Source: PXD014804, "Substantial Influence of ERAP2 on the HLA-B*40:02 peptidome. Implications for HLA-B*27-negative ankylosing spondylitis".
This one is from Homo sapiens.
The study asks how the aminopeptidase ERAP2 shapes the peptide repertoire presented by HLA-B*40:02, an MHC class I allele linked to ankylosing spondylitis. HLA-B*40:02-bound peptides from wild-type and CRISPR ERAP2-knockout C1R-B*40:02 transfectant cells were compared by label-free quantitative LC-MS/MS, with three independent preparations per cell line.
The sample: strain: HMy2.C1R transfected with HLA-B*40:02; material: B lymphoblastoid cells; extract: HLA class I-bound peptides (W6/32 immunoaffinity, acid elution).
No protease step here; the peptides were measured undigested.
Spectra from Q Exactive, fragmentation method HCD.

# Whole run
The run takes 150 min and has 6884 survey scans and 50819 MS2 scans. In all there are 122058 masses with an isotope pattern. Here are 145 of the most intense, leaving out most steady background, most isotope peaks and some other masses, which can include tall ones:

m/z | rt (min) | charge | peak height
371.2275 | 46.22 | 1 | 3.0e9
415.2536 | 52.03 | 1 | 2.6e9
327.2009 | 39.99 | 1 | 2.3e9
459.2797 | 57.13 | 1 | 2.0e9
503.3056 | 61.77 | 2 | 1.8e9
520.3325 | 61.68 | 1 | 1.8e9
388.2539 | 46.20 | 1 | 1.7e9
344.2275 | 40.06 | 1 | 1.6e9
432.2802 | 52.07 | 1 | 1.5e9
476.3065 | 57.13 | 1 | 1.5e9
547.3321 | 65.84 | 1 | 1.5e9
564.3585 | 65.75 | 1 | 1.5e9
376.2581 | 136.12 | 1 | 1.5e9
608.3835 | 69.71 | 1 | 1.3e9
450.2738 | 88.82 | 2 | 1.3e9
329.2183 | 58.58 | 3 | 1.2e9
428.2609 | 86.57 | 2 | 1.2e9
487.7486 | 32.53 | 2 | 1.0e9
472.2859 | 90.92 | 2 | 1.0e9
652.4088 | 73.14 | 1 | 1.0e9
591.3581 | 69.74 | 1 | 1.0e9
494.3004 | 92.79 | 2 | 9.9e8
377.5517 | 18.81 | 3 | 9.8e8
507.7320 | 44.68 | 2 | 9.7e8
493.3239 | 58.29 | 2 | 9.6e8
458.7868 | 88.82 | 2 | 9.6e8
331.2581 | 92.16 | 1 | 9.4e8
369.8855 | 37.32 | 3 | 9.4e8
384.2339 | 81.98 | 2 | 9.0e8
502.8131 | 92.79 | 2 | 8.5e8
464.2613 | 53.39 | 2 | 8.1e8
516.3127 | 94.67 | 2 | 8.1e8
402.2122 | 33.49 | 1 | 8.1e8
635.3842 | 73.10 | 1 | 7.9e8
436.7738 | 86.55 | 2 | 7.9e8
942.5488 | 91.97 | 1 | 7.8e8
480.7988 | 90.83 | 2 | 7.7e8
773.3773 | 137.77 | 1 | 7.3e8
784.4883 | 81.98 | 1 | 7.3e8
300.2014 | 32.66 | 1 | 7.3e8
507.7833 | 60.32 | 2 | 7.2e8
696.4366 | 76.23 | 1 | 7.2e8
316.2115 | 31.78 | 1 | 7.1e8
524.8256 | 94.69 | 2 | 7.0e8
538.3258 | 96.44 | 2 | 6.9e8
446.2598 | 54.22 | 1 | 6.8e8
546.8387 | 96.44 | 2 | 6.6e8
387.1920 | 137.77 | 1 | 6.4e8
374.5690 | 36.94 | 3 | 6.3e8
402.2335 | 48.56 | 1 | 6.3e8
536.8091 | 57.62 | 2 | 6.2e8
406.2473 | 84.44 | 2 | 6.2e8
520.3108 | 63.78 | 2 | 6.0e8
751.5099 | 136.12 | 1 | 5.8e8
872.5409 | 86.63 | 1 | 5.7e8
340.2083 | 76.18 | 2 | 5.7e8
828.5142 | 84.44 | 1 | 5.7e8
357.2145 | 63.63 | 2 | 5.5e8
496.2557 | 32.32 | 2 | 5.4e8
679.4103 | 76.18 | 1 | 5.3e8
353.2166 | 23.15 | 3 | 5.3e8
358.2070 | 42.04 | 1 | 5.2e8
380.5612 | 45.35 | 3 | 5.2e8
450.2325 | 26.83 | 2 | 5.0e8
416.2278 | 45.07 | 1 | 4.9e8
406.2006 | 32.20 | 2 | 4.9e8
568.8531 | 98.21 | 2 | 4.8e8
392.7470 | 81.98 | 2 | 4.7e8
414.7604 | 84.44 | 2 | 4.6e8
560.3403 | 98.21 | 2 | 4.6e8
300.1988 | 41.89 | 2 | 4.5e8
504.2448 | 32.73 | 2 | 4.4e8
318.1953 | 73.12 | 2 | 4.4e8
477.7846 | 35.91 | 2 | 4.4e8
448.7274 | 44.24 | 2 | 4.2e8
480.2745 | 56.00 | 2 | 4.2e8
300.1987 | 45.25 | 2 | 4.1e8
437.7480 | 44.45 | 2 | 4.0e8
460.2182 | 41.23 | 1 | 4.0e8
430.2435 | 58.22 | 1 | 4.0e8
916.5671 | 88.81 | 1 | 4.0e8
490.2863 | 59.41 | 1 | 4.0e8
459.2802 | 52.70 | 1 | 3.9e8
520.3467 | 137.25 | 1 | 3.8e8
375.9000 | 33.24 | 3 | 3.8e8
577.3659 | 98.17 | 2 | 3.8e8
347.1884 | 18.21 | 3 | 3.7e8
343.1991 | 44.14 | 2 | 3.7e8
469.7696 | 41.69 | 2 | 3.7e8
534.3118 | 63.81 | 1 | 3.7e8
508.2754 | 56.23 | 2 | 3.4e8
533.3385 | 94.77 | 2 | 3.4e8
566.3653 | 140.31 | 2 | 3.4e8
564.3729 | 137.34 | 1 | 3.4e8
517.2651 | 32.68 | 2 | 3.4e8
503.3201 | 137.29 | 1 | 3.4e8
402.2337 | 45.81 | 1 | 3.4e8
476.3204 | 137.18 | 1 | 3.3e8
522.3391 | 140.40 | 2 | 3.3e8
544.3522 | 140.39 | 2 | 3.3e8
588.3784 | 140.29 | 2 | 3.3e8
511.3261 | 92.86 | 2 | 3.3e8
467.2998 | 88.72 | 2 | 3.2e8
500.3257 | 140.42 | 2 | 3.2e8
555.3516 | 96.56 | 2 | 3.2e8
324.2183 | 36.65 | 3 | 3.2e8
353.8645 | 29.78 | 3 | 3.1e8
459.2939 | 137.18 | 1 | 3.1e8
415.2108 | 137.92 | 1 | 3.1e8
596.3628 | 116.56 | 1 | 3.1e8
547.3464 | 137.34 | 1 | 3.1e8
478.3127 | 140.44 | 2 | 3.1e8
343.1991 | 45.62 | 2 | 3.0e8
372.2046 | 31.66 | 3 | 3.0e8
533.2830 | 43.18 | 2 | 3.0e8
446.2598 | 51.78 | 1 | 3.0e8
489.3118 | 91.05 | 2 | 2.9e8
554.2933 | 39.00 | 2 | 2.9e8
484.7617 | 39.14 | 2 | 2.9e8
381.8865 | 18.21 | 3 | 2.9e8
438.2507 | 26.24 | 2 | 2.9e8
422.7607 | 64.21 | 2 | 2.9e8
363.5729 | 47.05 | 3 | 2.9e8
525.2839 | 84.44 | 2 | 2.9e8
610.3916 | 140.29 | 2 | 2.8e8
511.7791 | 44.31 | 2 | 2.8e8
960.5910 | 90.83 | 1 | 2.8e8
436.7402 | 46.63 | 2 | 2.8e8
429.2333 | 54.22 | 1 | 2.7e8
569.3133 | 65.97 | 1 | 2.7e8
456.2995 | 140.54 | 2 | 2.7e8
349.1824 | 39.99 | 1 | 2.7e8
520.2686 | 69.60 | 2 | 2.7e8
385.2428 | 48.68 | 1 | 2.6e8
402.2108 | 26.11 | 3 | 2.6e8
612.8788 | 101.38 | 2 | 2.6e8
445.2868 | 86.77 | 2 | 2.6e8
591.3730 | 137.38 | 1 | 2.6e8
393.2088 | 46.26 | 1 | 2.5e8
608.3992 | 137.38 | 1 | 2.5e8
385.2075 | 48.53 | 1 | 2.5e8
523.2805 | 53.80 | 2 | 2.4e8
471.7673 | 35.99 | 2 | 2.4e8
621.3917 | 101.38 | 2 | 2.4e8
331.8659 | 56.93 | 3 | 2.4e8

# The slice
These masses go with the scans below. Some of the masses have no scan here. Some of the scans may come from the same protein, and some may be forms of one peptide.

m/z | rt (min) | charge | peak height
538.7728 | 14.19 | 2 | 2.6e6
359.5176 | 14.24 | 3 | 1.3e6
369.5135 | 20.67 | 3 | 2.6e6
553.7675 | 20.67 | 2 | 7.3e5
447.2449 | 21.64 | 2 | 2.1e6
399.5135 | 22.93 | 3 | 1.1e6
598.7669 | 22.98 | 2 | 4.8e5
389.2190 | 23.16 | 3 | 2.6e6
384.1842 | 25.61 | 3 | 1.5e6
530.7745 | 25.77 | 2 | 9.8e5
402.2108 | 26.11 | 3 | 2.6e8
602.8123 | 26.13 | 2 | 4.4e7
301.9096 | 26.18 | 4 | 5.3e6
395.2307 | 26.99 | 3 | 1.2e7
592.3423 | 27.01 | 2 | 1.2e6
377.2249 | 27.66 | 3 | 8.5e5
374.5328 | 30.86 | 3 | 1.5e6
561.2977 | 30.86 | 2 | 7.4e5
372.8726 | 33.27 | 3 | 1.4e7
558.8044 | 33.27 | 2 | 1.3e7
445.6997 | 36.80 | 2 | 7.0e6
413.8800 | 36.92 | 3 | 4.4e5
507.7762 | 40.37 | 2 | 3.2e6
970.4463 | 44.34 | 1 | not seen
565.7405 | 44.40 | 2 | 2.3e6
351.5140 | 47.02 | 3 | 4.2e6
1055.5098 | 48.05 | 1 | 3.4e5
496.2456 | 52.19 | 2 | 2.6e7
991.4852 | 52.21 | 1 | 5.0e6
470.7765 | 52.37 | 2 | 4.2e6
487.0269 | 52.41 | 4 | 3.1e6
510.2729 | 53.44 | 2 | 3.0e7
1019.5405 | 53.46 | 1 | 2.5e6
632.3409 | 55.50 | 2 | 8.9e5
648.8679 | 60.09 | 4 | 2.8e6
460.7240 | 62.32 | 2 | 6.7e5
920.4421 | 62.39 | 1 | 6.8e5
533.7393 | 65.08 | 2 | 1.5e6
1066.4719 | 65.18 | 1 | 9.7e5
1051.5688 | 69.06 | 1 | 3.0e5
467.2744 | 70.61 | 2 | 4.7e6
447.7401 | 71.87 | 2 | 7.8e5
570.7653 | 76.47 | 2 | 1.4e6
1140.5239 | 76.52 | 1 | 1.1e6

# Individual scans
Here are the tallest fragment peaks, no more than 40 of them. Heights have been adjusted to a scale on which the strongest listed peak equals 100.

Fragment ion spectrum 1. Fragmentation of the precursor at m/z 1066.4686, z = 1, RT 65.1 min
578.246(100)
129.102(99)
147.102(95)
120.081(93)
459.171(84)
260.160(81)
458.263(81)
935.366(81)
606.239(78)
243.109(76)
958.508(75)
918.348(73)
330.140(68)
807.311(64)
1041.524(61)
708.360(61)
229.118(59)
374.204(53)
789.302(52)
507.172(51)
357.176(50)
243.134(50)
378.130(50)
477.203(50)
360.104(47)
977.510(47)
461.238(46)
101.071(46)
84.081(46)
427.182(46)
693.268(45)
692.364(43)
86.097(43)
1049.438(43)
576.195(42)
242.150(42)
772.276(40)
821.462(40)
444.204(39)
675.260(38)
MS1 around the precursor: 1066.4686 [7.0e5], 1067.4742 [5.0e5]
Possible identities:
* VEDDFSNQL (confidence 99%)
Source protein: 26S proteasome complex subunit SEM1 (SEM1, P60896)
Ions assigned:
* 86.10 = L/I immonium
* 101.07 = Q immonium
* 120.08 = F immonium
* 229.12 = b2
* 242.15 = y2-H2O
* 243.11 = internal NQ
* 260.16 = y2
* 330.14 = internal SNQ
* 360.10 = internal EDD
* 374.20 = y3
* 378.13 = internal DDF
* 444.20 = y4-NH3
* 459.17 = b4
* 461.24 = y4
* 507.17 = internal EDDF
* 578.25 = a5
* 606.24 = b5
* 675.26 = b6-H2O
* 693.27 = b6
* 789.30 = b7-H2O
* 807.31 = b7
* 918.35 = b8-NH3
* 935.37 = b8
* 1049.44 = prec-NH3

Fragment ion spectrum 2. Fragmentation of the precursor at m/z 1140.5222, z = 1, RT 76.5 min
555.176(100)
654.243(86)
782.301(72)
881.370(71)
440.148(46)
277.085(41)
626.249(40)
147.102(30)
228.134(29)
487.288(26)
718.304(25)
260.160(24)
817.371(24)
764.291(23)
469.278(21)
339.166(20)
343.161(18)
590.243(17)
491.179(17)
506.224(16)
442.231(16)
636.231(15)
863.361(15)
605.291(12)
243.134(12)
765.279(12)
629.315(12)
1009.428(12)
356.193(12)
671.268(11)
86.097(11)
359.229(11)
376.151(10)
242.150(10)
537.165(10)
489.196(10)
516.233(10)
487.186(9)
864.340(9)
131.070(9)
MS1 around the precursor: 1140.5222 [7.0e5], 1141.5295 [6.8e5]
Possible identities:
* M[Oxidation]EYDVQVQL (confidence 99%)
Source protein: E3 ubiquitin-protein ligase RFWD3 (RFWD3, Q6PCD5)
Ions assigned:
* 86.10 = L/I immonium
* 228.13 = internal VQ
* 242.15 = y2-H2O
* 260.16 = y2
* 277.09 = b2
* 343.16 = internal DVQ
* 356.19 = internal QVQ
* 359.23 = y3
* 376.15 = b3-CH4SO
* 440.15 = b3
* 442.23 = internal DVQV
* 469.28 = y4-H2O
* 487.29 = y4
* 491.18 = b4-CH4SO
* 506.22 = internal YDVQ
* 537.17 = b4-H2O
* 555.18 = b4
* 590.24 = b5-CH4SO
* 626.25 = a5
* 636.23 = b5-H2O
* 654.24 = b5
* 718.30 = b6-CH4SO
* 764.29 = b6-H2O
* 765.28 = b6-NH3
* 782.30 = b6
* 817.37 = b7-CH4SO
* 863.36 = b7-H2O
* 864.34 = b7-NH3
* 881.37 = b7
* 1009.43 = b8

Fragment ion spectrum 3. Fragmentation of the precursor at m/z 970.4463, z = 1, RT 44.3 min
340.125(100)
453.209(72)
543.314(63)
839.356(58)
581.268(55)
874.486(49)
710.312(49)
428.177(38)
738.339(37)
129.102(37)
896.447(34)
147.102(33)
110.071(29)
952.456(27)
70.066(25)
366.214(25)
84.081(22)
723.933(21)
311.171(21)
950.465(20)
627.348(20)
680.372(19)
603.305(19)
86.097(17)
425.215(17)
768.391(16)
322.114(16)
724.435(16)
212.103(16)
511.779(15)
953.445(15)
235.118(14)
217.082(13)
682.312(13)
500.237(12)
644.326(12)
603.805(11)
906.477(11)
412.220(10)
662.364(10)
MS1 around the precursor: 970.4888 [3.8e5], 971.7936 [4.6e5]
Possible identities:
* SDHIQEEL (confidence 99%)
Source protein: Retrotransposon-derived protein PEG10 (PEG10, Q86TG7)
Ions assigned:
* 86.10 = L/I immonium
* 110.07 = H immonium
* 340.13 = b3
* 425.22 = a4
* 453.21 = b4
* 500.24 = y4-H2O
* 581.27 = b5
* 682.31 = a6
* 710.31 = b6
* 768.39 = y6
* 839.36 = b7

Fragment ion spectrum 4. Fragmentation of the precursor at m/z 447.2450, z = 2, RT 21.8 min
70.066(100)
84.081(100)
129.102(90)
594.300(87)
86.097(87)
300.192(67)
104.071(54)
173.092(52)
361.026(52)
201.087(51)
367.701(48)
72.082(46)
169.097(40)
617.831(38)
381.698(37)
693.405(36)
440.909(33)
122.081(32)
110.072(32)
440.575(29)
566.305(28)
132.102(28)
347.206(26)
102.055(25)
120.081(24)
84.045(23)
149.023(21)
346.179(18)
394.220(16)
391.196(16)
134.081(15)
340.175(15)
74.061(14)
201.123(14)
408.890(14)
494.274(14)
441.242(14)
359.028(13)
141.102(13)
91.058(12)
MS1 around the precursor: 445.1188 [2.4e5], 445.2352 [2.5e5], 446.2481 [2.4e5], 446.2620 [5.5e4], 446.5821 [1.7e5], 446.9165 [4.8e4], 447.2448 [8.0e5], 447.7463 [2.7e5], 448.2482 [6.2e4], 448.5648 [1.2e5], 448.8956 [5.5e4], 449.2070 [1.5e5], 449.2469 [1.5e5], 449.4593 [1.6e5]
Possible identities:
* AEAKGHPAL (confidence 99%)
Source protein: Intraflagellar transport protein 172 homolog (IFT172, Q9UG01)
Ions assigned:
* 70.07 = P immonium
* 84.05 = E-H2O immonium
* 84.08 = K-NH3 immonium
* 86.10 = L/I immonium
* 102.06 = E immonium
* 110.07 = H immonium
* 132.10 = y1
* 141.10 = internal PA-CO
* 169.10 = internal PA
* 173.09 = a2
* 201.09 = b2
* 300.19 = y3
* 346.18 = b7++
* 347.21 = y7++
* 381.70 = b8++
* 394.22 = internal AKGH
* 494.27 = y5
* 566.31 = a6
* 594.30 = b6
* 693.41 = y7

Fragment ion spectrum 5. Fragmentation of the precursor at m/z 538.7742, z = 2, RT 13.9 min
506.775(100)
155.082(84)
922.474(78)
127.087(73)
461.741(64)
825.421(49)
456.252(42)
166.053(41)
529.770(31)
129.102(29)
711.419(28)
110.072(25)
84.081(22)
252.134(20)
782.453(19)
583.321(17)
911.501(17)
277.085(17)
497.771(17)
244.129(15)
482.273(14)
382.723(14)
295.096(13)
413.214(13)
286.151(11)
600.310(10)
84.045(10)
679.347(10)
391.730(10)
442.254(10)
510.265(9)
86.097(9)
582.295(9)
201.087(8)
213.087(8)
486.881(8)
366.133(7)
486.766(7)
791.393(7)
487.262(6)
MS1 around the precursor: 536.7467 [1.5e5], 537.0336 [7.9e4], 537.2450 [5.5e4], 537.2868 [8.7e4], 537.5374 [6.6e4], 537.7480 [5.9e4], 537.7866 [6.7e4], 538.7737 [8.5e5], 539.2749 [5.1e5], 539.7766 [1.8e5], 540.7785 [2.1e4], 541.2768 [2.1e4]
Possible identities:
* REPVTKAEM[Oxidation] (confidence 99%)
Source protein: Melanoma-associated antigen 3 (MAGEA3, P43357) (or a close relative)
Ions assigned:
* 84.05 = E-H2O immonium
* 84.08 = K-NH3 immonium
* 166.05 = y1
* 277.09 = y2-H2O
* 286.15 = b2
* 295.10 = y2
* 366.13 = y3
* 382.72 = b7-H2O++
* 391.73 = b7++
* 456.25 = b8++
* 482.27 = b4
* 506.78 = prec-CH4SO++
* 529.77 = prec-H2O++
* 583.32 = b5
* 711.42 = b6
* 782.45 = b7
* 791.39 = y7
* 911.50 = b8

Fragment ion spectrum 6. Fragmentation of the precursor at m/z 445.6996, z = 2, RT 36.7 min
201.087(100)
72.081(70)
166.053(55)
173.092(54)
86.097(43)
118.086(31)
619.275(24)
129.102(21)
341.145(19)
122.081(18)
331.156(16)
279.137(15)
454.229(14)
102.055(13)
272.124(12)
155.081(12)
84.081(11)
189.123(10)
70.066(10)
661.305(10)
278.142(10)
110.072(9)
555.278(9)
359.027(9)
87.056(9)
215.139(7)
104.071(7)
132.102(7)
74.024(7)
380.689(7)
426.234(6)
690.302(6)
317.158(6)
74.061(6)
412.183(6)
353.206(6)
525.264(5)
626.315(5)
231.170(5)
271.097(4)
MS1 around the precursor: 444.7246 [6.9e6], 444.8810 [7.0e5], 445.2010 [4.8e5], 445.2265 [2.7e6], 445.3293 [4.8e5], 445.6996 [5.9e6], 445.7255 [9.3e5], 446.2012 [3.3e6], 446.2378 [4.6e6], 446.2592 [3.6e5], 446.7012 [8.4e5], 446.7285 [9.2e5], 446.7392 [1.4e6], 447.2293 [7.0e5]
Possible identities:
* AEAPGGELM[Oxidation] (confidence 99%)
Source protein: N-alpha-acetyltransferase 20 (NAA20, P61599)
Ions assigned:
* 70.07 = P immonium
* 86.10 = L/I immonium
* 102.06 = E immonium
* 155.08 = internal PG
* 166.05 = y1
* 173.09 = a2
* 201.09 = b2
* 215.14 = y2-CH4SO
* 272.12 = b3
* 279.14 = y2
* 341.15 = internal PGGE
* 454.23 = internal PGGEL
* 555.28 = y6-CH4SO
* 619.28 = y6
* 626.32 = y7-CH4SO

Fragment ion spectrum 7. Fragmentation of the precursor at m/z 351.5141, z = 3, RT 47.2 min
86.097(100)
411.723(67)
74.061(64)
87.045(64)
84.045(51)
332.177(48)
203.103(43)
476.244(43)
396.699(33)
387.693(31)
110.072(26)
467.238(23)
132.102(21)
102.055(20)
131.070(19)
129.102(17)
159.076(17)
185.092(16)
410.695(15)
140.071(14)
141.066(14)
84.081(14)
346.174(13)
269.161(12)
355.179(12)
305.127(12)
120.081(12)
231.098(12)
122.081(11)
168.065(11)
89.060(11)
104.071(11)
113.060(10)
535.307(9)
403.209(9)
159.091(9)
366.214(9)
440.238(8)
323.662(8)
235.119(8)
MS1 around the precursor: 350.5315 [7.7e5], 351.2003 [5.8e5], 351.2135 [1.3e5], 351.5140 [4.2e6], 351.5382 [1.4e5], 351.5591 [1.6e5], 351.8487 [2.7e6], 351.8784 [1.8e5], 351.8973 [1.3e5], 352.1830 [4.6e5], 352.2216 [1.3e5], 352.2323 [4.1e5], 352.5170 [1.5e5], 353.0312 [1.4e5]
Possible identities:
* TEWRNPHL (confidence 99%)
Source protein: Integrin beta-7 (ITGB7, P26010)
Ions assigned:
* 74.06 = a1
* 84.05 = E-H2O immonium
* 86.10 = L/I immonium
* 102.06 = E immonium
* 110.07 = H immonium
* 132.10 = y1
* 159.09 = W immonium
* 203.10 = a2
* 231.10 = b2
* 235.12 = internal PH
* 269.16 = y2
* 366.21 = y3
* 403.21 = y6-NH3++
* 411.72 = y6++
* 467.24 = y7-H2O++
* 476.24 = y7++

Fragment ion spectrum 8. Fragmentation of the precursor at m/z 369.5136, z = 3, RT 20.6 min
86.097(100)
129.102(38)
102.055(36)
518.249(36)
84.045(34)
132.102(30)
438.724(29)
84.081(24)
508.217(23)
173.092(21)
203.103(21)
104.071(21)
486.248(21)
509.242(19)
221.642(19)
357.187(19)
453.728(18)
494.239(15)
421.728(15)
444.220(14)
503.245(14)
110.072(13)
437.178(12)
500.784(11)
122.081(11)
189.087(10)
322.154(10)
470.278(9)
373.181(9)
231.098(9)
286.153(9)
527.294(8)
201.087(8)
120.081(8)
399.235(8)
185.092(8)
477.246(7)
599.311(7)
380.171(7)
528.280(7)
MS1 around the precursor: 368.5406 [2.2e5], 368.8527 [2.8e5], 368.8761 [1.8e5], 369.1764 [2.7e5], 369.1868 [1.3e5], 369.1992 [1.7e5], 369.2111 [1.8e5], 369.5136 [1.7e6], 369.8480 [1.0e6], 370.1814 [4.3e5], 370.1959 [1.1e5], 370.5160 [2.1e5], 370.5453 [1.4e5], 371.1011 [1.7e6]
Possible identities:
* AERLEADRM[Oxidation] (confidence 99%)
Source protein: Ezrin (EZR, P15311)
Ions assigned:
* 84.05 = E-H2O immonium
* 86.10 = L/I immonium
* 102.06 = E immonium
* 173.09 = a2
* 201.09 = b2
* 322.15 = y2
* 357.19 = b3
* 373.18 = y3-CH4SO
* 399.24 = internal ERL
* 421.73 = y7-CH4SO++
* 437.18 = y3
* 444.22 = y4-CH4SO
* 453.73 = y7++
* 470.28 = b4
* 486.25 = y8-CH4SO++
* 508.22 = y4
* 509.24 = y8-H2O++
* 518.25 = y8++
* 528.28 = internal ERLE
* 599.31 = b5

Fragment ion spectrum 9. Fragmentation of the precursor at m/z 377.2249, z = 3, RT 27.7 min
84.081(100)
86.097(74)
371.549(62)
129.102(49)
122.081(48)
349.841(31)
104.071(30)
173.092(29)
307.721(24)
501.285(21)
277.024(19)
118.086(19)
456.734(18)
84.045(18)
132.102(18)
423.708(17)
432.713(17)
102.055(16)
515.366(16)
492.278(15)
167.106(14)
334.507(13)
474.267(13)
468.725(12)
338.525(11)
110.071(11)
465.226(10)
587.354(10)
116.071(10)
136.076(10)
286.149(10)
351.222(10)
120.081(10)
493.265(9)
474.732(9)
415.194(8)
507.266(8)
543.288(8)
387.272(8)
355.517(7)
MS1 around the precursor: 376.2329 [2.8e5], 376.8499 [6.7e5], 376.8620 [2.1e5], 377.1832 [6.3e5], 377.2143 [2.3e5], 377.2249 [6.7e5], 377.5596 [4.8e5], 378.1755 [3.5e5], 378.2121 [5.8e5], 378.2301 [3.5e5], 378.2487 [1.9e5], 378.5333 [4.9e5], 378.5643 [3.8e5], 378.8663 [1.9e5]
Possible identities:
* KEEEVKRIV (confidence 99%)
Source protein: Myotubularin-related protein 12 (MTMR12, Q9C0I1)
Ions assigned:
* 84.05 = E-H2O immonium
* 84.08 = K-NH3 immonium
* 86.10 = L/I immonium
* 102.06 = E immonium
* 118.09 = y1
* 307.72 = y5++
* 371.55 = prec-NH3+++
* 387.27 = y3
* 492.28 = y8-H2O++
* 501.29 = y8++
* 515.37 = y4

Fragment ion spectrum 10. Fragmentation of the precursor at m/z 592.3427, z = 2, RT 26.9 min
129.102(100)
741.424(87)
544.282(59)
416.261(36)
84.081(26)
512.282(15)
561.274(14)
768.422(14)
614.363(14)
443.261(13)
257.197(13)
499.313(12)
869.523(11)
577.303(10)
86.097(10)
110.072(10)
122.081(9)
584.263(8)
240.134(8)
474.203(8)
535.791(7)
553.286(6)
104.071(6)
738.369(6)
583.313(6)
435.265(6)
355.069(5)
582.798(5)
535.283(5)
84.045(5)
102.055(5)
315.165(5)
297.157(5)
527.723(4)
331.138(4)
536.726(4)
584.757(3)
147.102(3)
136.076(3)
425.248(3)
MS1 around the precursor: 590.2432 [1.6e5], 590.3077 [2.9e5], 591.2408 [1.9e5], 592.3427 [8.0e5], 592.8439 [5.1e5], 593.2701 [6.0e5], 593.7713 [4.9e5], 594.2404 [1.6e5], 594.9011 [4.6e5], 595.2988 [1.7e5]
Possible identities:
* GEKKPIDQRL (confidence 90%)
Source protein: 26S proteasome non-ATPase regulatory subunit 1 (PSMD1, Q99460)
Ions assigned:
* 84.05 = E-H2O immonium
* 84.08 = K-NH3 immonium
* 86.10 = L/I immonium
* 102.06 = E immonium
* 297.16 = b3-H2O
* 315.17 = b3
* 416.26 = y3
* 425.25 = b4-H2O
* 435.27 = y7++
* 443.26 = b4
* 499.31 = y8++
* 741.42 = y6
* 768.42 = b7
* 869.52 = y7

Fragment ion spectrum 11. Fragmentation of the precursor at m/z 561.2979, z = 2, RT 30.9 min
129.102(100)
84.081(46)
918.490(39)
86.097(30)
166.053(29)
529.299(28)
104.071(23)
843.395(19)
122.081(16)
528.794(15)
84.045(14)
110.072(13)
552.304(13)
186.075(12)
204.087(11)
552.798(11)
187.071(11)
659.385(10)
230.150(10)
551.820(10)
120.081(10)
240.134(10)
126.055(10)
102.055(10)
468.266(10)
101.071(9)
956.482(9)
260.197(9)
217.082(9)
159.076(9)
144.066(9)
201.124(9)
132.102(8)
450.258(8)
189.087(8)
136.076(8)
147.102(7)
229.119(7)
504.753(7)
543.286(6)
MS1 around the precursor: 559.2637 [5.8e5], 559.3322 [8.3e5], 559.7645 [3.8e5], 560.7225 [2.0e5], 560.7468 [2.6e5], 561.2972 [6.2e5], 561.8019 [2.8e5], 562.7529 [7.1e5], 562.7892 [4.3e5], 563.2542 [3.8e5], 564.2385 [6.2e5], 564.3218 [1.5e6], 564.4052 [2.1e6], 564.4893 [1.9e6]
Possible identities:
* GEM[Oxidation]KAEVTKL (confidence 90%)
Source protein: CDK5 regulatory subunit-associated protein 2 (CDK5RAP2, Q96SN8)
Ions assigned:
* 84.05 = E-H2O immonium
* 84.08 = K-NH3 immonium
* 86.10 = L/I immonium
* 102.06 = E immonium
* 132.10 = y1
* 159.08 = a2
* 187.07 = b2
* 260.20 = y2
* 468.27 = y8++
* 529.30 = prec-CH4SO++
* 918.49 = y8-NH3

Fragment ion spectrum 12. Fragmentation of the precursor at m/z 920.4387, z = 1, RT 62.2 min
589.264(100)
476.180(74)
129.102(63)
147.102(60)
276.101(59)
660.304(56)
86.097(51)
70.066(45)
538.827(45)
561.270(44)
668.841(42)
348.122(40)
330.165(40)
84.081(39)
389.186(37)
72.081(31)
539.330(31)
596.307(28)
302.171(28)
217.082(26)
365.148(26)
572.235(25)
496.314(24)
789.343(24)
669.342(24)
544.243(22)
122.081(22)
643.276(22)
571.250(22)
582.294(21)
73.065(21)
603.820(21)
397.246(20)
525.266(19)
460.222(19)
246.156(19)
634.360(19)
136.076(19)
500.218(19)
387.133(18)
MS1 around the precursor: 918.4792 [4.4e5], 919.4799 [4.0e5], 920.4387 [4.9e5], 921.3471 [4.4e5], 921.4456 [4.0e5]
Possible identities:
* AEM[Oxidation]QLAEL (confidence 95%)
Source protein: SPATS2-like protein (SPATS2L, Q9NUQ6)
Ions assigned:
* 86.10 = L/I immonium
* 348.12 = b3
* 389.19 = internal M[Oxidation]QL
* 460.22 = internal M[Oxidation]QLA
* 476.18 = b4
* 525.27 = b5-CH4SO
* 561.27 = a5
* 571.25 = b5-H2O
* 572.24 = b5-NH3
* 589.26 = b5
* 596.31 = b6-CH4SO
* 643.28 = b6-NH3
* 660.30 = b6
* 789.34 = b7

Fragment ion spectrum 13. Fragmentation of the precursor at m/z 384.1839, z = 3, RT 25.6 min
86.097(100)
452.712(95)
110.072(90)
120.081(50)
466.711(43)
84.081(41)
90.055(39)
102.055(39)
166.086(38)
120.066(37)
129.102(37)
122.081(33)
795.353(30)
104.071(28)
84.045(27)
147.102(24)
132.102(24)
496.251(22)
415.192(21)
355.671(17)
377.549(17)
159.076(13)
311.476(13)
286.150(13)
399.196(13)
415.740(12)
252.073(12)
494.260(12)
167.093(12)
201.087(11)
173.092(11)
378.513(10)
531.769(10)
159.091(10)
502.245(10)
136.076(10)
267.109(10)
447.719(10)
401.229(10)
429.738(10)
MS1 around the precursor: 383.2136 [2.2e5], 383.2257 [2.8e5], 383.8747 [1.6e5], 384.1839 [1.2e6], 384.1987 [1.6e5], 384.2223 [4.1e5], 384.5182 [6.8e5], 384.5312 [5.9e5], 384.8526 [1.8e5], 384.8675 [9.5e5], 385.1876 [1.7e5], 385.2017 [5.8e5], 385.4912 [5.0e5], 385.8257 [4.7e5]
Possible identities:
* REEWHGHVT (confidence 99%)
Source protein: N-alpha-acetyltransferase 20 (NAA20, P61599)
Ions assigned:
* 84.05 = E-H2O immonium
* 102.06 = y1-H2O
* 110.07 = H immonium
* 120.07 = y1
* 159.09 = W immonium
* 286.15 = b2
* 378.51 = prec-NH3+++
* 415.19 = b3
* 466.71 = b7++
* 795.35 = b6

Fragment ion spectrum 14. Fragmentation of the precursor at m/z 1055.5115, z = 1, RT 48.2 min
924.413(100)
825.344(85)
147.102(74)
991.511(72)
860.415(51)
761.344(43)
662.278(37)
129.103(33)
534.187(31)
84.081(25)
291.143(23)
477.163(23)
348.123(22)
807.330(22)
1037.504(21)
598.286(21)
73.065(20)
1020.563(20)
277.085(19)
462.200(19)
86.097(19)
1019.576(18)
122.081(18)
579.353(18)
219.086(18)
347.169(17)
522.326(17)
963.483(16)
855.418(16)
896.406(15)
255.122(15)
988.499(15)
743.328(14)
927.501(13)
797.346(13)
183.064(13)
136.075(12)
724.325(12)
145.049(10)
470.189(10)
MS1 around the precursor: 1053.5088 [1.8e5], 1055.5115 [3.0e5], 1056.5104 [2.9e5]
Possible identities:
* AEM[Oxidation]EGKYVI (confidence 99%)
Source protein: Uncharacterized protein C19orf47 (C19orf47, Q8N9M1)
Ions assigned:
* 84.08 = K-NH3 immonium
* 86.10 = L/I immonium
* 136.08 = Y immonium
* 348.12 = b3
* 462.20 = internal M[Oxidation]EGK
* 470.19 = b5-CH4SO
* 477.16 = b4
* 522.33 = y4
* 534.19 = b5
* 579.35 = y5
* 598.29 = b6-CH4SO
* 662.28 = b6
* 761.34 = b7-CH4SO
* 797.35 = a7
* 807.33 = b7-H2O
* 825.34 = b7
* 855.42 = y7
* 860.42 = b8-CH4SO
* 924.41 = b8
* 991.51 = prec-CH4SO
* 1037.50 = prec-H2O

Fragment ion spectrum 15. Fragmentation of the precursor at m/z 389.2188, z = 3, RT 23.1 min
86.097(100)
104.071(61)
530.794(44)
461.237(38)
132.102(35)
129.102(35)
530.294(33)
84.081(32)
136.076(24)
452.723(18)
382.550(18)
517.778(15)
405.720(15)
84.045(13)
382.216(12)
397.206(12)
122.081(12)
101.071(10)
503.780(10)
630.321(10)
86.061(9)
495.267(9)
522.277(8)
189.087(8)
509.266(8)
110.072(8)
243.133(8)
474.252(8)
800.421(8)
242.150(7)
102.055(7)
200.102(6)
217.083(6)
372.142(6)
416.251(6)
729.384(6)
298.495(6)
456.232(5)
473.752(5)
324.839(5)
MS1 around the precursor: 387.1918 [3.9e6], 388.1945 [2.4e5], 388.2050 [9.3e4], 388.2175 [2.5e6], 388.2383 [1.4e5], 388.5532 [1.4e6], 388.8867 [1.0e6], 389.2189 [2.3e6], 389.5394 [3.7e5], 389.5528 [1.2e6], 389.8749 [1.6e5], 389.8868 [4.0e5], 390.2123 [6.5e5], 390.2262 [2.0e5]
Possible identities:
* KERHNQQLI (confidence 90%)
Source protein: CDK5 regulatory subunit-associated protein 2 (CDK5RAP2, Q96SN8)
Ions assigned:
* 84.05 = E-H2O immonium
* 84.08 = K-NH3 immonium
* 86.10 = L/I immonium
* 101.07 = Q immonium
* 102.06 = E immonium
* 110.07 = H immonium
* 132.10 = y1
* 397.21 = b6++
* 452.72 = b7-NH3++
* 461.24 = b7++
* 509.27 = b8-NH3++
* 517.78 = b8++

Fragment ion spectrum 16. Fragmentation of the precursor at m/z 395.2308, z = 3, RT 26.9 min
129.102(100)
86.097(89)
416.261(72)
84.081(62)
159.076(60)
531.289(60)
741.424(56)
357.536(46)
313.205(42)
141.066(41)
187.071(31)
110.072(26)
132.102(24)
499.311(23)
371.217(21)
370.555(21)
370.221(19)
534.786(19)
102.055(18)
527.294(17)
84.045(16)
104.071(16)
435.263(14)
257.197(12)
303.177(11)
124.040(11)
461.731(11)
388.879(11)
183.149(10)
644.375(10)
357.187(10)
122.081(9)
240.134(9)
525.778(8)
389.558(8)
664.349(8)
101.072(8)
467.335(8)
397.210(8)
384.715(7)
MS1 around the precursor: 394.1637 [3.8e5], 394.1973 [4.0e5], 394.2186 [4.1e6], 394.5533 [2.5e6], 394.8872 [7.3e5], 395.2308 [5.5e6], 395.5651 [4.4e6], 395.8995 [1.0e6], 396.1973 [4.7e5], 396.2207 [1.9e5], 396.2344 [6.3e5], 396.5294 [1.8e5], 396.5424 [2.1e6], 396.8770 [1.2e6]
Same neutral mass as scan 10, at another charge and at about the same time. The peaks in common include that scan's y3, y6, y7++ and y8++.
Possible identities:
* GEKKPIDQRL (confidence 99%)
Source protein: 26S proteasome non-ATPase regulatory subunit 1 (PSMD1, Q99460)
Ions assigned:
* 84.05 = E-H2O immonium
* 84.08 = K-NH3 immonium
* 86.10 = L/I immonium
* 101.07 = Q immonium
* 102.06 = E immonium
* 132.10 = y1
* 159.08 = a2
* 187.07 = b2
* 257.20 = internal KK
* 371.22 = y6++
* 384.72 = b7++
* 389.56 = prec-NH3+++
* 416.26 = y3
* 435.26 = y7++
* 467.34 = internal KKPI
* 499.31 = y8++
* 531.29 = y4
* 644.38 = y5
* 741.42 = y6

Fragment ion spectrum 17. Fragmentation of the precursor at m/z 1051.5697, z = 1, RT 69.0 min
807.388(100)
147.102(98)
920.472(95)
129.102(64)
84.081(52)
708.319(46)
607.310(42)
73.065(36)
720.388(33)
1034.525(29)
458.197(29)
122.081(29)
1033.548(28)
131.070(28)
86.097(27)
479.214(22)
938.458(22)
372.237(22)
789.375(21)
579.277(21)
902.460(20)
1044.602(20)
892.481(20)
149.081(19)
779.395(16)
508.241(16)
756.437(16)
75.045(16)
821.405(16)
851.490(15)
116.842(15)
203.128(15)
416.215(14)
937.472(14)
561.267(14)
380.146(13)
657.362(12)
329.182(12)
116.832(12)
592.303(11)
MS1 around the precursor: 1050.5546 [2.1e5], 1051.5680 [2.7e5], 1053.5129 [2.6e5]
Possible identities:
* AEKSYEVLL (confidence 99%)
Source protein: E3 ubiquitin-protein ligase UBR3 (UBR3, Q6ZT12)
Ions assigned:
* 84.08 = K-NH3 immonium
* 86.10 = L/I immonium
* 329.18 = b3
* 380.15 = internal SYE
* 416.22 = b4
* 479.21 = internal SYEV
* 508.24 = internal EKSY
* 561.27 = b5-H2O
* 579.28 = b5
* 708.32 = b6
* 779.40 = a7
* 789.38 = b7-H2O
* 807.39 = b7
* 851.49 = y7
* 892.48 = a8
* 902.46 = b8-H2O
* 920.47 = b8
* 1033.55 = prec-H2O

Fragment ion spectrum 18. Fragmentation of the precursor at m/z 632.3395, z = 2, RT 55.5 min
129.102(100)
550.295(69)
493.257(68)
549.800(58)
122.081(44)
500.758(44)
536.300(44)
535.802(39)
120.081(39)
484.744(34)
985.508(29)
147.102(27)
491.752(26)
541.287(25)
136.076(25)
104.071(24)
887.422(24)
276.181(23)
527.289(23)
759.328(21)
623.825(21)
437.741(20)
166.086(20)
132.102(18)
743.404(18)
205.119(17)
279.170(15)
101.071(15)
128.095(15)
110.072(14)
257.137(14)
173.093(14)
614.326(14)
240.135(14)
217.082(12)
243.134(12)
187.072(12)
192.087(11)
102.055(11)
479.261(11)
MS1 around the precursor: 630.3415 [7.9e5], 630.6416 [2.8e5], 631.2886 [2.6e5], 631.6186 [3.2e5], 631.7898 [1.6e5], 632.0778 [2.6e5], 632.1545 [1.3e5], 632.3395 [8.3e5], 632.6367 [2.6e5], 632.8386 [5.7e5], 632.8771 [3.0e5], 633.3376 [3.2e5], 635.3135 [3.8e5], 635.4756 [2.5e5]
Possible identities:
* KERTLDNQLF (confidence 80%)
* anything else (confidence 20%)
Source protein: Integrin beta-7 (ITGB7, P26010), if the peptide is right
Ions assigned:
* 101.07 = Q immonium
* 102.06 = E immonium
* 120.08 = F immonium
* 166.09 = y1
* 240.14 = b2-H2O
* 279.17 = y2
* 484.74 = b8-NH3++
* 493.26 = b8++
* 541.29 = b9-NH3++
* 549.80 = b9++
* 623.83 = prec-NH3++
* 743.40 = b6
* 985.51 = b8

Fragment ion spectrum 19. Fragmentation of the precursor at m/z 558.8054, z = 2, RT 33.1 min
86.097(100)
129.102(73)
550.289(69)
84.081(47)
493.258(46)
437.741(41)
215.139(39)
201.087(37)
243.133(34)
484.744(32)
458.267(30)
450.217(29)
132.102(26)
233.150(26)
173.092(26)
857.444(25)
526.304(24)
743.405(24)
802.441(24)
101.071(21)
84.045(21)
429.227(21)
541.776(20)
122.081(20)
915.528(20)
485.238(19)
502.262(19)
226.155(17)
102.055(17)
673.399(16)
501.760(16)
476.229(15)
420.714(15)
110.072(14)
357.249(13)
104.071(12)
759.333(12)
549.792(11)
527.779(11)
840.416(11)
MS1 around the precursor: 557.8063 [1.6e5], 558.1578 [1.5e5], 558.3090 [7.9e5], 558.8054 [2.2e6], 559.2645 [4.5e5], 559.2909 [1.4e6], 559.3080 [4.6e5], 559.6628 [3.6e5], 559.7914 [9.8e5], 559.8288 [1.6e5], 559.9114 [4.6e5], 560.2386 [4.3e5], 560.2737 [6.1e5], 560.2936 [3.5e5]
Possible identities:
* KERTLDNQL (confidence 90%)
Source protein: Integrin beta-7 (ITGB7, P26010)
Ions assigned:
* 84.05 = E-H2O immonium
* 84.08 = K-NH3 immonium
* 86.10 = L/I immonium
* 101.07 = Q immonium
* 102.06 = E immonium
* 132.10 = y1
* 243.13 = y2-NH3
* 420.71 = b7-NH3++
* 429.23 = b7++
* 484.74 = b8-NH3++
* 493.26 = b8++
* 550.29 = prec-NH3++
* 743.41 = b6
* 840.42 = b7-NH3
* 857.44 = b7

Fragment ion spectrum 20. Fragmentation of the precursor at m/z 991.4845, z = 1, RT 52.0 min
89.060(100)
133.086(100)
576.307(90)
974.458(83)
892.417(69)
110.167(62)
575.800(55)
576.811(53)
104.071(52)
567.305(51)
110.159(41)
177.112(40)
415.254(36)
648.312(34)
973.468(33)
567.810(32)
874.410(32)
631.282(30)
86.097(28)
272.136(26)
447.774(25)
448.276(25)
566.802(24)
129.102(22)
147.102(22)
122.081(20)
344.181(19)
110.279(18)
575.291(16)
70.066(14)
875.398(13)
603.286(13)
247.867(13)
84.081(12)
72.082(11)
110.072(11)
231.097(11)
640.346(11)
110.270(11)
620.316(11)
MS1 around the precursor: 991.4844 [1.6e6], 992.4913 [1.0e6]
Possible identities:
* RDNYVPEV (confidence 90%)
Source protein: Small ribosomal subunit protein eS17 (RPS17, P08708)
Ions assigned:
* 70.07 = P immonium
* 72.08 = V immonium
* 272.14 = b2
* 344.18 = y3
* 620.32 = a5
* 631.28 = b5-NH3
* 648.31 = b5
* 874.41 = b7
* 973.47 = prec-H2O
* 974.46 = prec-NH3

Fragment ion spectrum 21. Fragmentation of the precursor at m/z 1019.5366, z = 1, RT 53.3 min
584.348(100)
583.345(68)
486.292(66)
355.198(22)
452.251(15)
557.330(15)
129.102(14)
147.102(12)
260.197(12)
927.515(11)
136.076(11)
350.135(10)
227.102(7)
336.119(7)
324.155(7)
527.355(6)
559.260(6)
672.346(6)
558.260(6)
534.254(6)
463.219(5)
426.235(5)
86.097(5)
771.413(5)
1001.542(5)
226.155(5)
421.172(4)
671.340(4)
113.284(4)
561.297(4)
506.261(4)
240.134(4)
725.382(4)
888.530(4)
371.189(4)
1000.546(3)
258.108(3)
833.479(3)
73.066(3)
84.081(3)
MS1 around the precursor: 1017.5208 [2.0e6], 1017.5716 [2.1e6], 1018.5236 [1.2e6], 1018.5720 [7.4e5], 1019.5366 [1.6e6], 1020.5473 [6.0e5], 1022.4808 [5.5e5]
Possible identities:
* GEYIAPEKI (confidence 99%)
Source protein: Long-chain-fatty-acid--CoA ligase 5 (ACSL5, Q9ULC5) (or a close relative)
Ions assigned:
* 84.08 = K-NH3 immonium
* 86.10 = L/I immonium
* 136.08 = Y immonium
* 260.20 = y2
* 350.14 = b3
* 355.20 = internal PEK
* 426.24 = internal APEK
* 463.22 = b4
* 486.29 = y4
* 506.26 = a5
* 534.25 = b5
* 557.33 = y5
* 833.48 = y7

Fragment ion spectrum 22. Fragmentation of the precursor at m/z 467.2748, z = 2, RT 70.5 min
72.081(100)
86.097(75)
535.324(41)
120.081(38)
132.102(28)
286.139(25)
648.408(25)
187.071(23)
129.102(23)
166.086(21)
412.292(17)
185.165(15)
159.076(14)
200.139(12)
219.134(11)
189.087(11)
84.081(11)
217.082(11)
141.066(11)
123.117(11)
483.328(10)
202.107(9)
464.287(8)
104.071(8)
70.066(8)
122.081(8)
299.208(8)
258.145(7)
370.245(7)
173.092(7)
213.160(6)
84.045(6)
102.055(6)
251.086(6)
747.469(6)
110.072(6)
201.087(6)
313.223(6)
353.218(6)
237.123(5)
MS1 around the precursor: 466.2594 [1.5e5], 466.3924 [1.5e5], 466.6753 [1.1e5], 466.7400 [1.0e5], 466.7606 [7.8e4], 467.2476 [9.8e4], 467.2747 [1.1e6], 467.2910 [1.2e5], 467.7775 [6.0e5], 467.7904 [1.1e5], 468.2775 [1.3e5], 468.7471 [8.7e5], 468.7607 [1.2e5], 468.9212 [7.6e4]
Possible identities:
* ADVIAKVAF (confidence 99%)
Source protein: Trafficking protein particle complex subunit 3 (TRAPPC3, O43617)
Ions assigned:
* 72.08 = V immonium
* 84.08 = K-NH3 immonium
* 86.10 = L/I immonium
* 120.08 = F immonium
* 159.08 = a2
* 166.09 = y1
* 185.17 = internal VI-CO
* 187.07 = b2
* 200.14 = internal AK
* 213.16 = internal VI
* 237.12 = y2
* 258.15 = a3
* 286.14 = b3
* 299.21 = internal AKV
* 313.22 = internal IAK
* 370.25 = internal AKVA
* 412.29 = internal VIAK
* 464.29 = y4
* 535.32 = y5
* 648.41 = y6
* 747.47 = y7

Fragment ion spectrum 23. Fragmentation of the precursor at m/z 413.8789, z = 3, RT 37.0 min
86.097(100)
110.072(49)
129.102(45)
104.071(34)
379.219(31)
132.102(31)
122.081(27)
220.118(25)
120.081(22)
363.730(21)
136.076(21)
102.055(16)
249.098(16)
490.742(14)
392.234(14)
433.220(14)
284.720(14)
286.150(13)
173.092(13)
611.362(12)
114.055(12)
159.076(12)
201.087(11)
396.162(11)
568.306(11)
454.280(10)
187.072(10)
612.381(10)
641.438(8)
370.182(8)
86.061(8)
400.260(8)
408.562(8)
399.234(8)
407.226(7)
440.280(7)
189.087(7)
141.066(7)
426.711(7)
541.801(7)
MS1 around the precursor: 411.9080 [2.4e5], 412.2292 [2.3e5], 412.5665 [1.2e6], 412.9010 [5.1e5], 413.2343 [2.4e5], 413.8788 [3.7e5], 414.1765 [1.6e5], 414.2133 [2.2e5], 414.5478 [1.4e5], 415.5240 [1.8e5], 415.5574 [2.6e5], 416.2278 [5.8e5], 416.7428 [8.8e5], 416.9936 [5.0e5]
Possible identities:
* REIAMHNQQL (confidence 98%)
Source protein: PR domain zinc finger protein 13 (PRDM13, Q9H4Q3)
Ions assigned:
* 86.10 = L/I immonium
* 102.06 = E immonium
* 110.07 = H immonium
* 132.10 = y1
* 286.15 = b2
* 399.23 = b3
* 426.71 = b7++
* 490.74 = b8++

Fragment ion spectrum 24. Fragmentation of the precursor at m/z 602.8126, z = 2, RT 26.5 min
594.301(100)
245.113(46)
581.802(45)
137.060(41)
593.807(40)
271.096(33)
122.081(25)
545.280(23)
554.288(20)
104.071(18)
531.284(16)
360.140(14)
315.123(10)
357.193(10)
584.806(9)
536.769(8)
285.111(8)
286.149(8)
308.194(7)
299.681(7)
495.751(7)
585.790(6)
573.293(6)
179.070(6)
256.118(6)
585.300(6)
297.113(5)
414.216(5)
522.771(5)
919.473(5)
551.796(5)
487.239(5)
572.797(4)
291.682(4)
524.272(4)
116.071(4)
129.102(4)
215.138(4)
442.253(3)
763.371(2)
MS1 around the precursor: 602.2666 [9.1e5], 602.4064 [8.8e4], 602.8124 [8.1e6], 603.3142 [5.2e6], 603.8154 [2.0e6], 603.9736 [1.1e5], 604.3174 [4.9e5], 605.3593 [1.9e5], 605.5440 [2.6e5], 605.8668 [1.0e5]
Possible identities:
* RERRDNYVP (confidence 99%)
Source protein: Small ribosomal subunit protein eS17 (RPS17, P08708)
Ions assigned:
* 116.07 = y1
* 215.14 = y2
* 286.15 = b2
* 299.68 = b4++
* 357.19 = b5++
* 414.22 = b6++
* 442.25 = b3
* 487.24 = b7-NH3++
* 495.75 = b7++
* 536.77 = b8-NH3++
* 545.28 = b8++
* 593.81 = prec-H2O++
* 594.30 = prec-NH3++
* 763.37 = y6
* 919.47 = y7

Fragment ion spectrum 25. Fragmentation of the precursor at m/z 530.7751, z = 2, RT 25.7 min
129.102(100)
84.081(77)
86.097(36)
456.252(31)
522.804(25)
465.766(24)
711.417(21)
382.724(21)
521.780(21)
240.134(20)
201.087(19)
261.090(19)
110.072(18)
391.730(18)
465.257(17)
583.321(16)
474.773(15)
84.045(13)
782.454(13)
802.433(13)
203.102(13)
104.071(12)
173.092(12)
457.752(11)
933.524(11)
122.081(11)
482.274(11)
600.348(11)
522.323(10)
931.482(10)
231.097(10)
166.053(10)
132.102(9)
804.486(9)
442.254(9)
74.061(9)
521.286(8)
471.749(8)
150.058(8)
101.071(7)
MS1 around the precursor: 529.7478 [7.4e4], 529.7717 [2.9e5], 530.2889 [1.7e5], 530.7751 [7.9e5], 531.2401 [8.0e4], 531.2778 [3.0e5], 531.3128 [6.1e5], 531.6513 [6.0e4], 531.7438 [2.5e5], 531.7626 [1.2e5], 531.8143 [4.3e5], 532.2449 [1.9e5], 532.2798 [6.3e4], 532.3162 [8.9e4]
Against scan 5, the neutral mass is about 16.00 Da lighter. Shared peaks include scan 5's b4, b5, b6, b7, b7++ and b8++. Moved by the same mass: scan 5's y1 to 150.06.
Possible identities:
* REPVTKAEM (confidence 99%)
Source protein: Melanoma-associated antigen 3 (MAGEA3, P43357) (or a close relative)
Ions assigned:
* 74.06 = T immonium
* 84.05 = E-H2O immonium
* 84.08 = K-NH3 immonium
* 150.06 = y1
* 261.09 = y2-H2O
* 382.72 = b7-H2O++
* 391.73 = b7++
* 456.25 = b8++
* 482.27 = b4
* 583.32 = b5
* 711.42 = b6
* 782.45 = b7

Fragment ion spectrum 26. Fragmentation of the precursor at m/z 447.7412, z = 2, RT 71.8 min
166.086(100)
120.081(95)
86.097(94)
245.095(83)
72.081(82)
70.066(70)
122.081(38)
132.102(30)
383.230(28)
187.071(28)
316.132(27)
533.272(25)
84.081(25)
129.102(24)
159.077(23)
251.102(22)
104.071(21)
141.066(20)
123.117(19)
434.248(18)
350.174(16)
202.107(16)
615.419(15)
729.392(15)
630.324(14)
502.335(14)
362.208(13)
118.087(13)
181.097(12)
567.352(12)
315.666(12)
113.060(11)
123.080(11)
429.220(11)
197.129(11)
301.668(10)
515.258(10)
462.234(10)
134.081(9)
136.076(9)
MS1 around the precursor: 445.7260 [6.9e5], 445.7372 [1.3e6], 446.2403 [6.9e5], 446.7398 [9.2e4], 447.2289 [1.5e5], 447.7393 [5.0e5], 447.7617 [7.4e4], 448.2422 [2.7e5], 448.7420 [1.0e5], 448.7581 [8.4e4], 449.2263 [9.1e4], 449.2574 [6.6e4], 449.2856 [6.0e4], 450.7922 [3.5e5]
Possible identities:
* ADFKAPVF (confidence 99%)
Source protein: E3 ubiquitin-protein ligase UBR3 (UBR3, Q6ZT12)
Ions assigned:
* 70.07 = P immonium
* 72.08 = V immonium
* 84.08 = K-NH3 immonium
* 120.08 = F immonium
* 159.08 = a2
* 166.09 = y1
* 187.07 = b2
* 197.13 = internal PV
* 315.67 = b6++
* 316.13 = b3-H2O
* 362.21 = y3
* 462.23 = b4
* 515.26 = b5-H2O
* 533.27 = b5
* 630.32 = b6
* 729.39 = b7

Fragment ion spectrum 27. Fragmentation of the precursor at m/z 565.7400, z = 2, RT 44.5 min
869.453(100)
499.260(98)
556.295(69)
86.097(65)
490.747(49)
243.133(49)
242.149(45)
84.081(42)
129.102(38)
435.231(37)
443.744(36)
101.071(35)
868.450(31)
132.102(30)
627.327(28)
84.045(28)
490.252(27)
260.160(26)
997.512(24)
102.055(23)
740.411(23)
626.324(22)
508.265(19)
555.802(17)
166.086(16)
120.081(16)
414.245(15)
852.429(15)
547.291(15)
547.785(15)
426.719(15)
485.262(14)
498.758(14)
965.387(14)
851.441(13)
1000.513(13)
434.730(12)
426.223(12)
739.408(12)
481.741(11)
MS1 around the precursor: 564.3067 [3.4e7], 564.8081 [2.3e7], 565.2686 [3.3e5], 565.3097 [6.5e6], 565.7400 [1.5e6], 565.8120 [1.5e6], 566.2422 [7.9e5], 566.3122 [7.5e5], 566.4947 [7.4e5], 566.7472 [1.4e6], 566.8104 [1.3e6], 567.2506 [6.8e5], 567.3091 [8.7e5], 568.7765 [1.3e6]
Possible identities:
* REYGGEGTDF (confidence 45%)
* anything else (confidence 55%)
Source protein: Intraflagellar transport protein 172 homolog (IFT172, Q9UG01), if the peptide is right
Ions assigned:
* 84.05 = E-H2O immonium
* 102.06 = E immonium
* 120.08 = F immonium
* 166.09 = y1
* 965.39 = b9
Another precursor seems to contribute: KERPDLEQL/2 at m/z 564.31, with y1 132.10, y2 260.16, b3 414.25, b5 626.32, b6 739.41, b7 868.45

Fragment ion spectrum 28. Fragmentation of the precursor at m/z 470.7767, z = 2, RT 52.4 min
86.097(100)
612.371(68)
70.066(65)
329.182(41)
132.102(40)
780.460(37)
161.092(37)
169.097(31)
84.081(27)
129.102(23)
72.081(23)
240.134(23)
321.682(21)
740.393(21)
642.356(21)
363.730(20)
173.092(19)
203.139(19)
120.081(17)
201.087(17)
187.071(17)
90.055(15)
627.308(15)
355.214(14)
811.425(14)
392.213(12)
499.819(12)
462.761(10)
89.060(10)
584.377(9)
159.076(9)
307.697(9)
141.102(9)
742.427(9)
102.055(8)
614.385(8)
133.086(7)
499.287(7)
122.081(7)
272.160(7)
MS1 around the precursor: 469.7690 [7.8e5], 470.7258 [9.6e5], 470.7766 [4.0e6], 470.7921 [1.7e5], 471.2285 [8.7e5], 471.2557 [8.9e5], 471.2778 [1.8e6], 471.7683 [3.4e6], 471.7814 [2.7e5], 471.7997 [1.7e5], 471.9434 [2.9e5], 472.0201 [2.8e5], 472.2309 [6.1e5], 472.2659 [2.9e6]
Possible identities:
* KEALGIPAAA (confidence 99%)
Source protein: Bifunctional purine biosynthesis protein ATIC (ATIC, P31939)
Ions assigned:
* 70.07 = P immonium
* 84.08 = K-NH3 immonium
* 86.10 = L/I immonium
* 90.06 = y1
* 102.06 = E immonium
* 141.10 = internal PA-CO
* 161.09 = y2
* 169.10 = internal PA
* 173.09 = internal EA-CO
* 201.09 = internal EA
* 240.13 = b2-H2O
* 329.18 = b3
* 355.21 = b7++
* 499.29 = b5
* 584.38 = a6
* 612.37 = b6
* 780.46 = b8

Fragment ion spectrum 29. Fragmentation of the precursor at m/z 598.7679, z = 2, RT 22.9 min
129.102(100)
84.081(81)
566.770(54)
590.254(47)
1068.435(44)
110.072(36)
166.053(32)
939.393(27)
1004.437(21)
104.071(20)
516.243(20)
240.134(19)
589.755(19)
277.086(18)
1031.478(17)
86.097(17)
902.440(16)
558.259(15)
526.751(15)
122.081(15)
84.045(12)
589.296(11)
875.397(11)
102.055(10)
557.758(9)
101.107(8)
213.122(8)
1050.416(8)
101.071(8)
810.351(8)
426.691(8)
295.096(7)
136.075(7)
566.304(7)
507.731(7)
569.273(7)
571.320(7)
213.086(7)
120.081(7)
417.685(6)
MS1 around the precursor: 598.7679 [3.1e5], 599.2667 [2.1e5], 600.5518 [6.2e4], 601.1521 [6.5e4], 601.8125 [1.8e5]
Possible identities:
* KEEERMVEM[Oxidation] (confidence 99%)
Source protein: Kinetochore protein Spc25 (SPC25, Q9HBM1)
Ions assigned:
* 84.05 = E-H2O immonium
* 84.08 = K-NH3 immonium
* 101.11 = a1
* 102.06 = E immonium
* 166.05 = y1
* 240.13 = b2-H2O
* 277.09 = y2-H2O
* 295.10 = y2
* 507.73 = b8-NH3++
* 516.24 = b8++
* 566.77 = prec-CH4SO++
* 590.25 = prec-NH3++
* 810.35 = y6
* 875.40 = y7-CH4SO
* 902.44 = b7
* 939.39 = y7
* 1004.44 = y8-CH4SO
* 1031.48 = b8
* 1050.42 = y8-H2O
* 1068.44 = y8

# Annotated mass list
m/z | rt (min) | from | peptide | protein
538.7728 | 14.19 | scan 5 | REPVTKAEM[Oxidation] | MAGEA3 (or a close relative)
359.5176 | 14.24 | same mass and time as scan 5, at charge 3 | REPVTKAEM[Oxidation] | MAGEA3 (or a close relative)
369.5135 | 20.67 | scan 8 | AERLEADRM[Oxidation] | EZR
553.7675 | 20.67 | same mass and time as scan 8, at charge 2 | AERLEADRM[Oxidation] | EZR
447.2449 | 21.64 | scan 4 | AEAKGHPAL | IFT172
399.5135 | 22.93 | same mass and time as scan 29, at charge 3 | KEEERMVEM[Oxidation] | SPC25
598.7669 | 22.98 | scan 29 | KEEERMVEM[Oxidation] | SPC25
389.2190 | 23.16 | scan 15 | KERHNQQLI | CDK5RAP2
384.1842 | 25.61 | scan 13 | REEWHGHVT | NAA20
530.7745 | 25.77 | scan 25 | REPVTKAEM | MAGEA3 (or a close relative)
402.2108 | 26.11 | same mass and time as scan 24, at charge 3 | RERRDNYVP | RPS17
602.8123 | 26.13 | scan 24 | RERRDNYVP | RPS17
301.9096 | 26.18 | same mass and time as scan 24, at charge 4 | RERRDNYVP | RPS17
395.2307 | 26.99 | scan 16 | GEKKPIDQRL | PSMD1
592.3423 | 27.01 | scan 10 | GEKKPIDQRL | PSMD1
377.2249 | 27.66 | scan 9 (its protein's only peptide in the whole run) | KEEEVKRIV | MTMR12 (rests on one peptide)
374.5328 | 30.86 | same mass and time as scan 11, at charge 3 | GEM[Oxidation]KAEVTKL | CDK5RAP2
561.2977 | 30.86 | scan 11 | GEM[Oxidation]KAEVTKL | CDK5RAP2
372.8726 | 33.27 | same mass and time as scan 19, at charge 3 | KERTLDNQL | ITGB7
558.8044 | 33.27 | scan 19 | KERTLDNQL | ITGB7
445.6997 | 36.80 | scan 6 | AEAPGGELM[Oxidation] | NAA20
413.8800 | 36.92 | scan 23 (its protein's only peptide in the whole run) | REIAMHNQQL | PRDM13 (rests on one peptide)
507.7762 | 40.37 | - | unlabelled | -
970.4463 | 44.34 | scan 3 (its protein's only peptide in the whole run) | SDHIQEEL | PEG10 (rests on one peptide)
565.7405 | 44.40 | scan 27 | REYGGEGTDF (only a guess) | IFT172, if the peptide is right
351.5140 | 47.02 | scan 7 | TEWRNPHL | ITGB7
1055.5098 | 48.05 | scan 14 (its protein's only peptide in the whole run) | AEM[Oxidation]EGKYVI | C19orf47 (rests on one peptide)
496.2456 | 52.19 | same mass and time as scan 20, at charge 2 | RDNYVPEV | RPS17
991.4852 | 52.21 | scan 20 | RDNYVPEV | RPS17
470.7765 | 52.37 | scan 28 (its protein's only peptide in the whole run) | KEALGIPAAA | ATIC (rests on one peptide)
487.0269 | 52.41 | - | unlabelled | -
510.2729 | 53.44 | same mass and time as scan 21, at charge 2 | GEYIAPEKI | ACSL5 (or a close relative)
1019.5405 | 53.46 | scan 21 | GEYIAPEKI | ACSL5 (or a close relative)
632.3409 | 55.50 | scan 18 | KERTLDNQLF (uncertain) | ITGB7, if the peptide is right
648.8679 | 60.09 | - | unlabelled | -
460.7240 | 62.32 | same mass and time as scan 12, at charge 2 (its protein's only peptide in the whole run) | AEM[Oxidation]QLAEL | SPATS2L (rests on one peptide)
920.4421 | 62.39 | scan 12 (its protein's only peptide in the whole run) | AEM[Oxidation]QLAEL | SPATS2L (rests on one peptide)
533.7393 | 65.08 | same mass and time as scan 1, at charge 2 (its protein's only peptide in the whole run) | VEDDFSNQL | SEM1 (rests on one peptide)
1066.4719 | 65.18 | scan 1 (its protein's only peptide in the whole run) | VEDDFSNQL | SEM1 (rests on one peptide)
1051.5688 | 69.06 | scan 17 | AEKSYEVLL | UBR3
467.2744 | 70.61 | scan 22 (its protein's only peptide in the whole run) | ADVIAKVAF | TRAPPC3 (rests on one peptide)
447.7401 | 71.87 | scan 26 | ADFKAPVF | UBR3
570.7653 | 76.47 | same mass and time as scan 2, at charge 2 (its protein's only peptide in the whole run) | M[Oxidation]EYDVQVQL | RFWD3 (rests on one peptide)
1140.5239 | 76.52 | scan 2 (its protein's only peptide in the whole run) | M[Oxidation]EYDVQVQL | RFWD3 (rests on one peptide)

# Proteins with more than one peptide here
- Scans 6 and 13: 2 peptides of N-alpha-acetyltransferase 20 (NAA20, P61599). These scans cover residues 46-54 and 67-75 of its 178 residues.
- Scans 7 and 19: 2 peptides of Integrin beta-7 (ITGB7, P26010). These scans cover residues 32-39 and 689-697 of its 798 residues. Scan 18 may belong here too.
- Scans 11 and 15: 2 peptides of CDK5 regulatory subunit-associated protein 2 (CDK5RAP2, Q96SN8). These scans cover residues 1515-1523 and 1819-1828 of its 1893 residues.
- Scans 17 and 26: 2 peptides of E3 ubiquitin-protein ligase UBR3 (UBR3, Q6ZT12). These scans cover residues 834-841 and 1600-1608 of its 1888 residues.
- Scans 20 and 24: 2 peptides of Small ribosomal subunit protein eS17 (RPS17, P08708). These scans cover residues 78-88 of its 135 residues.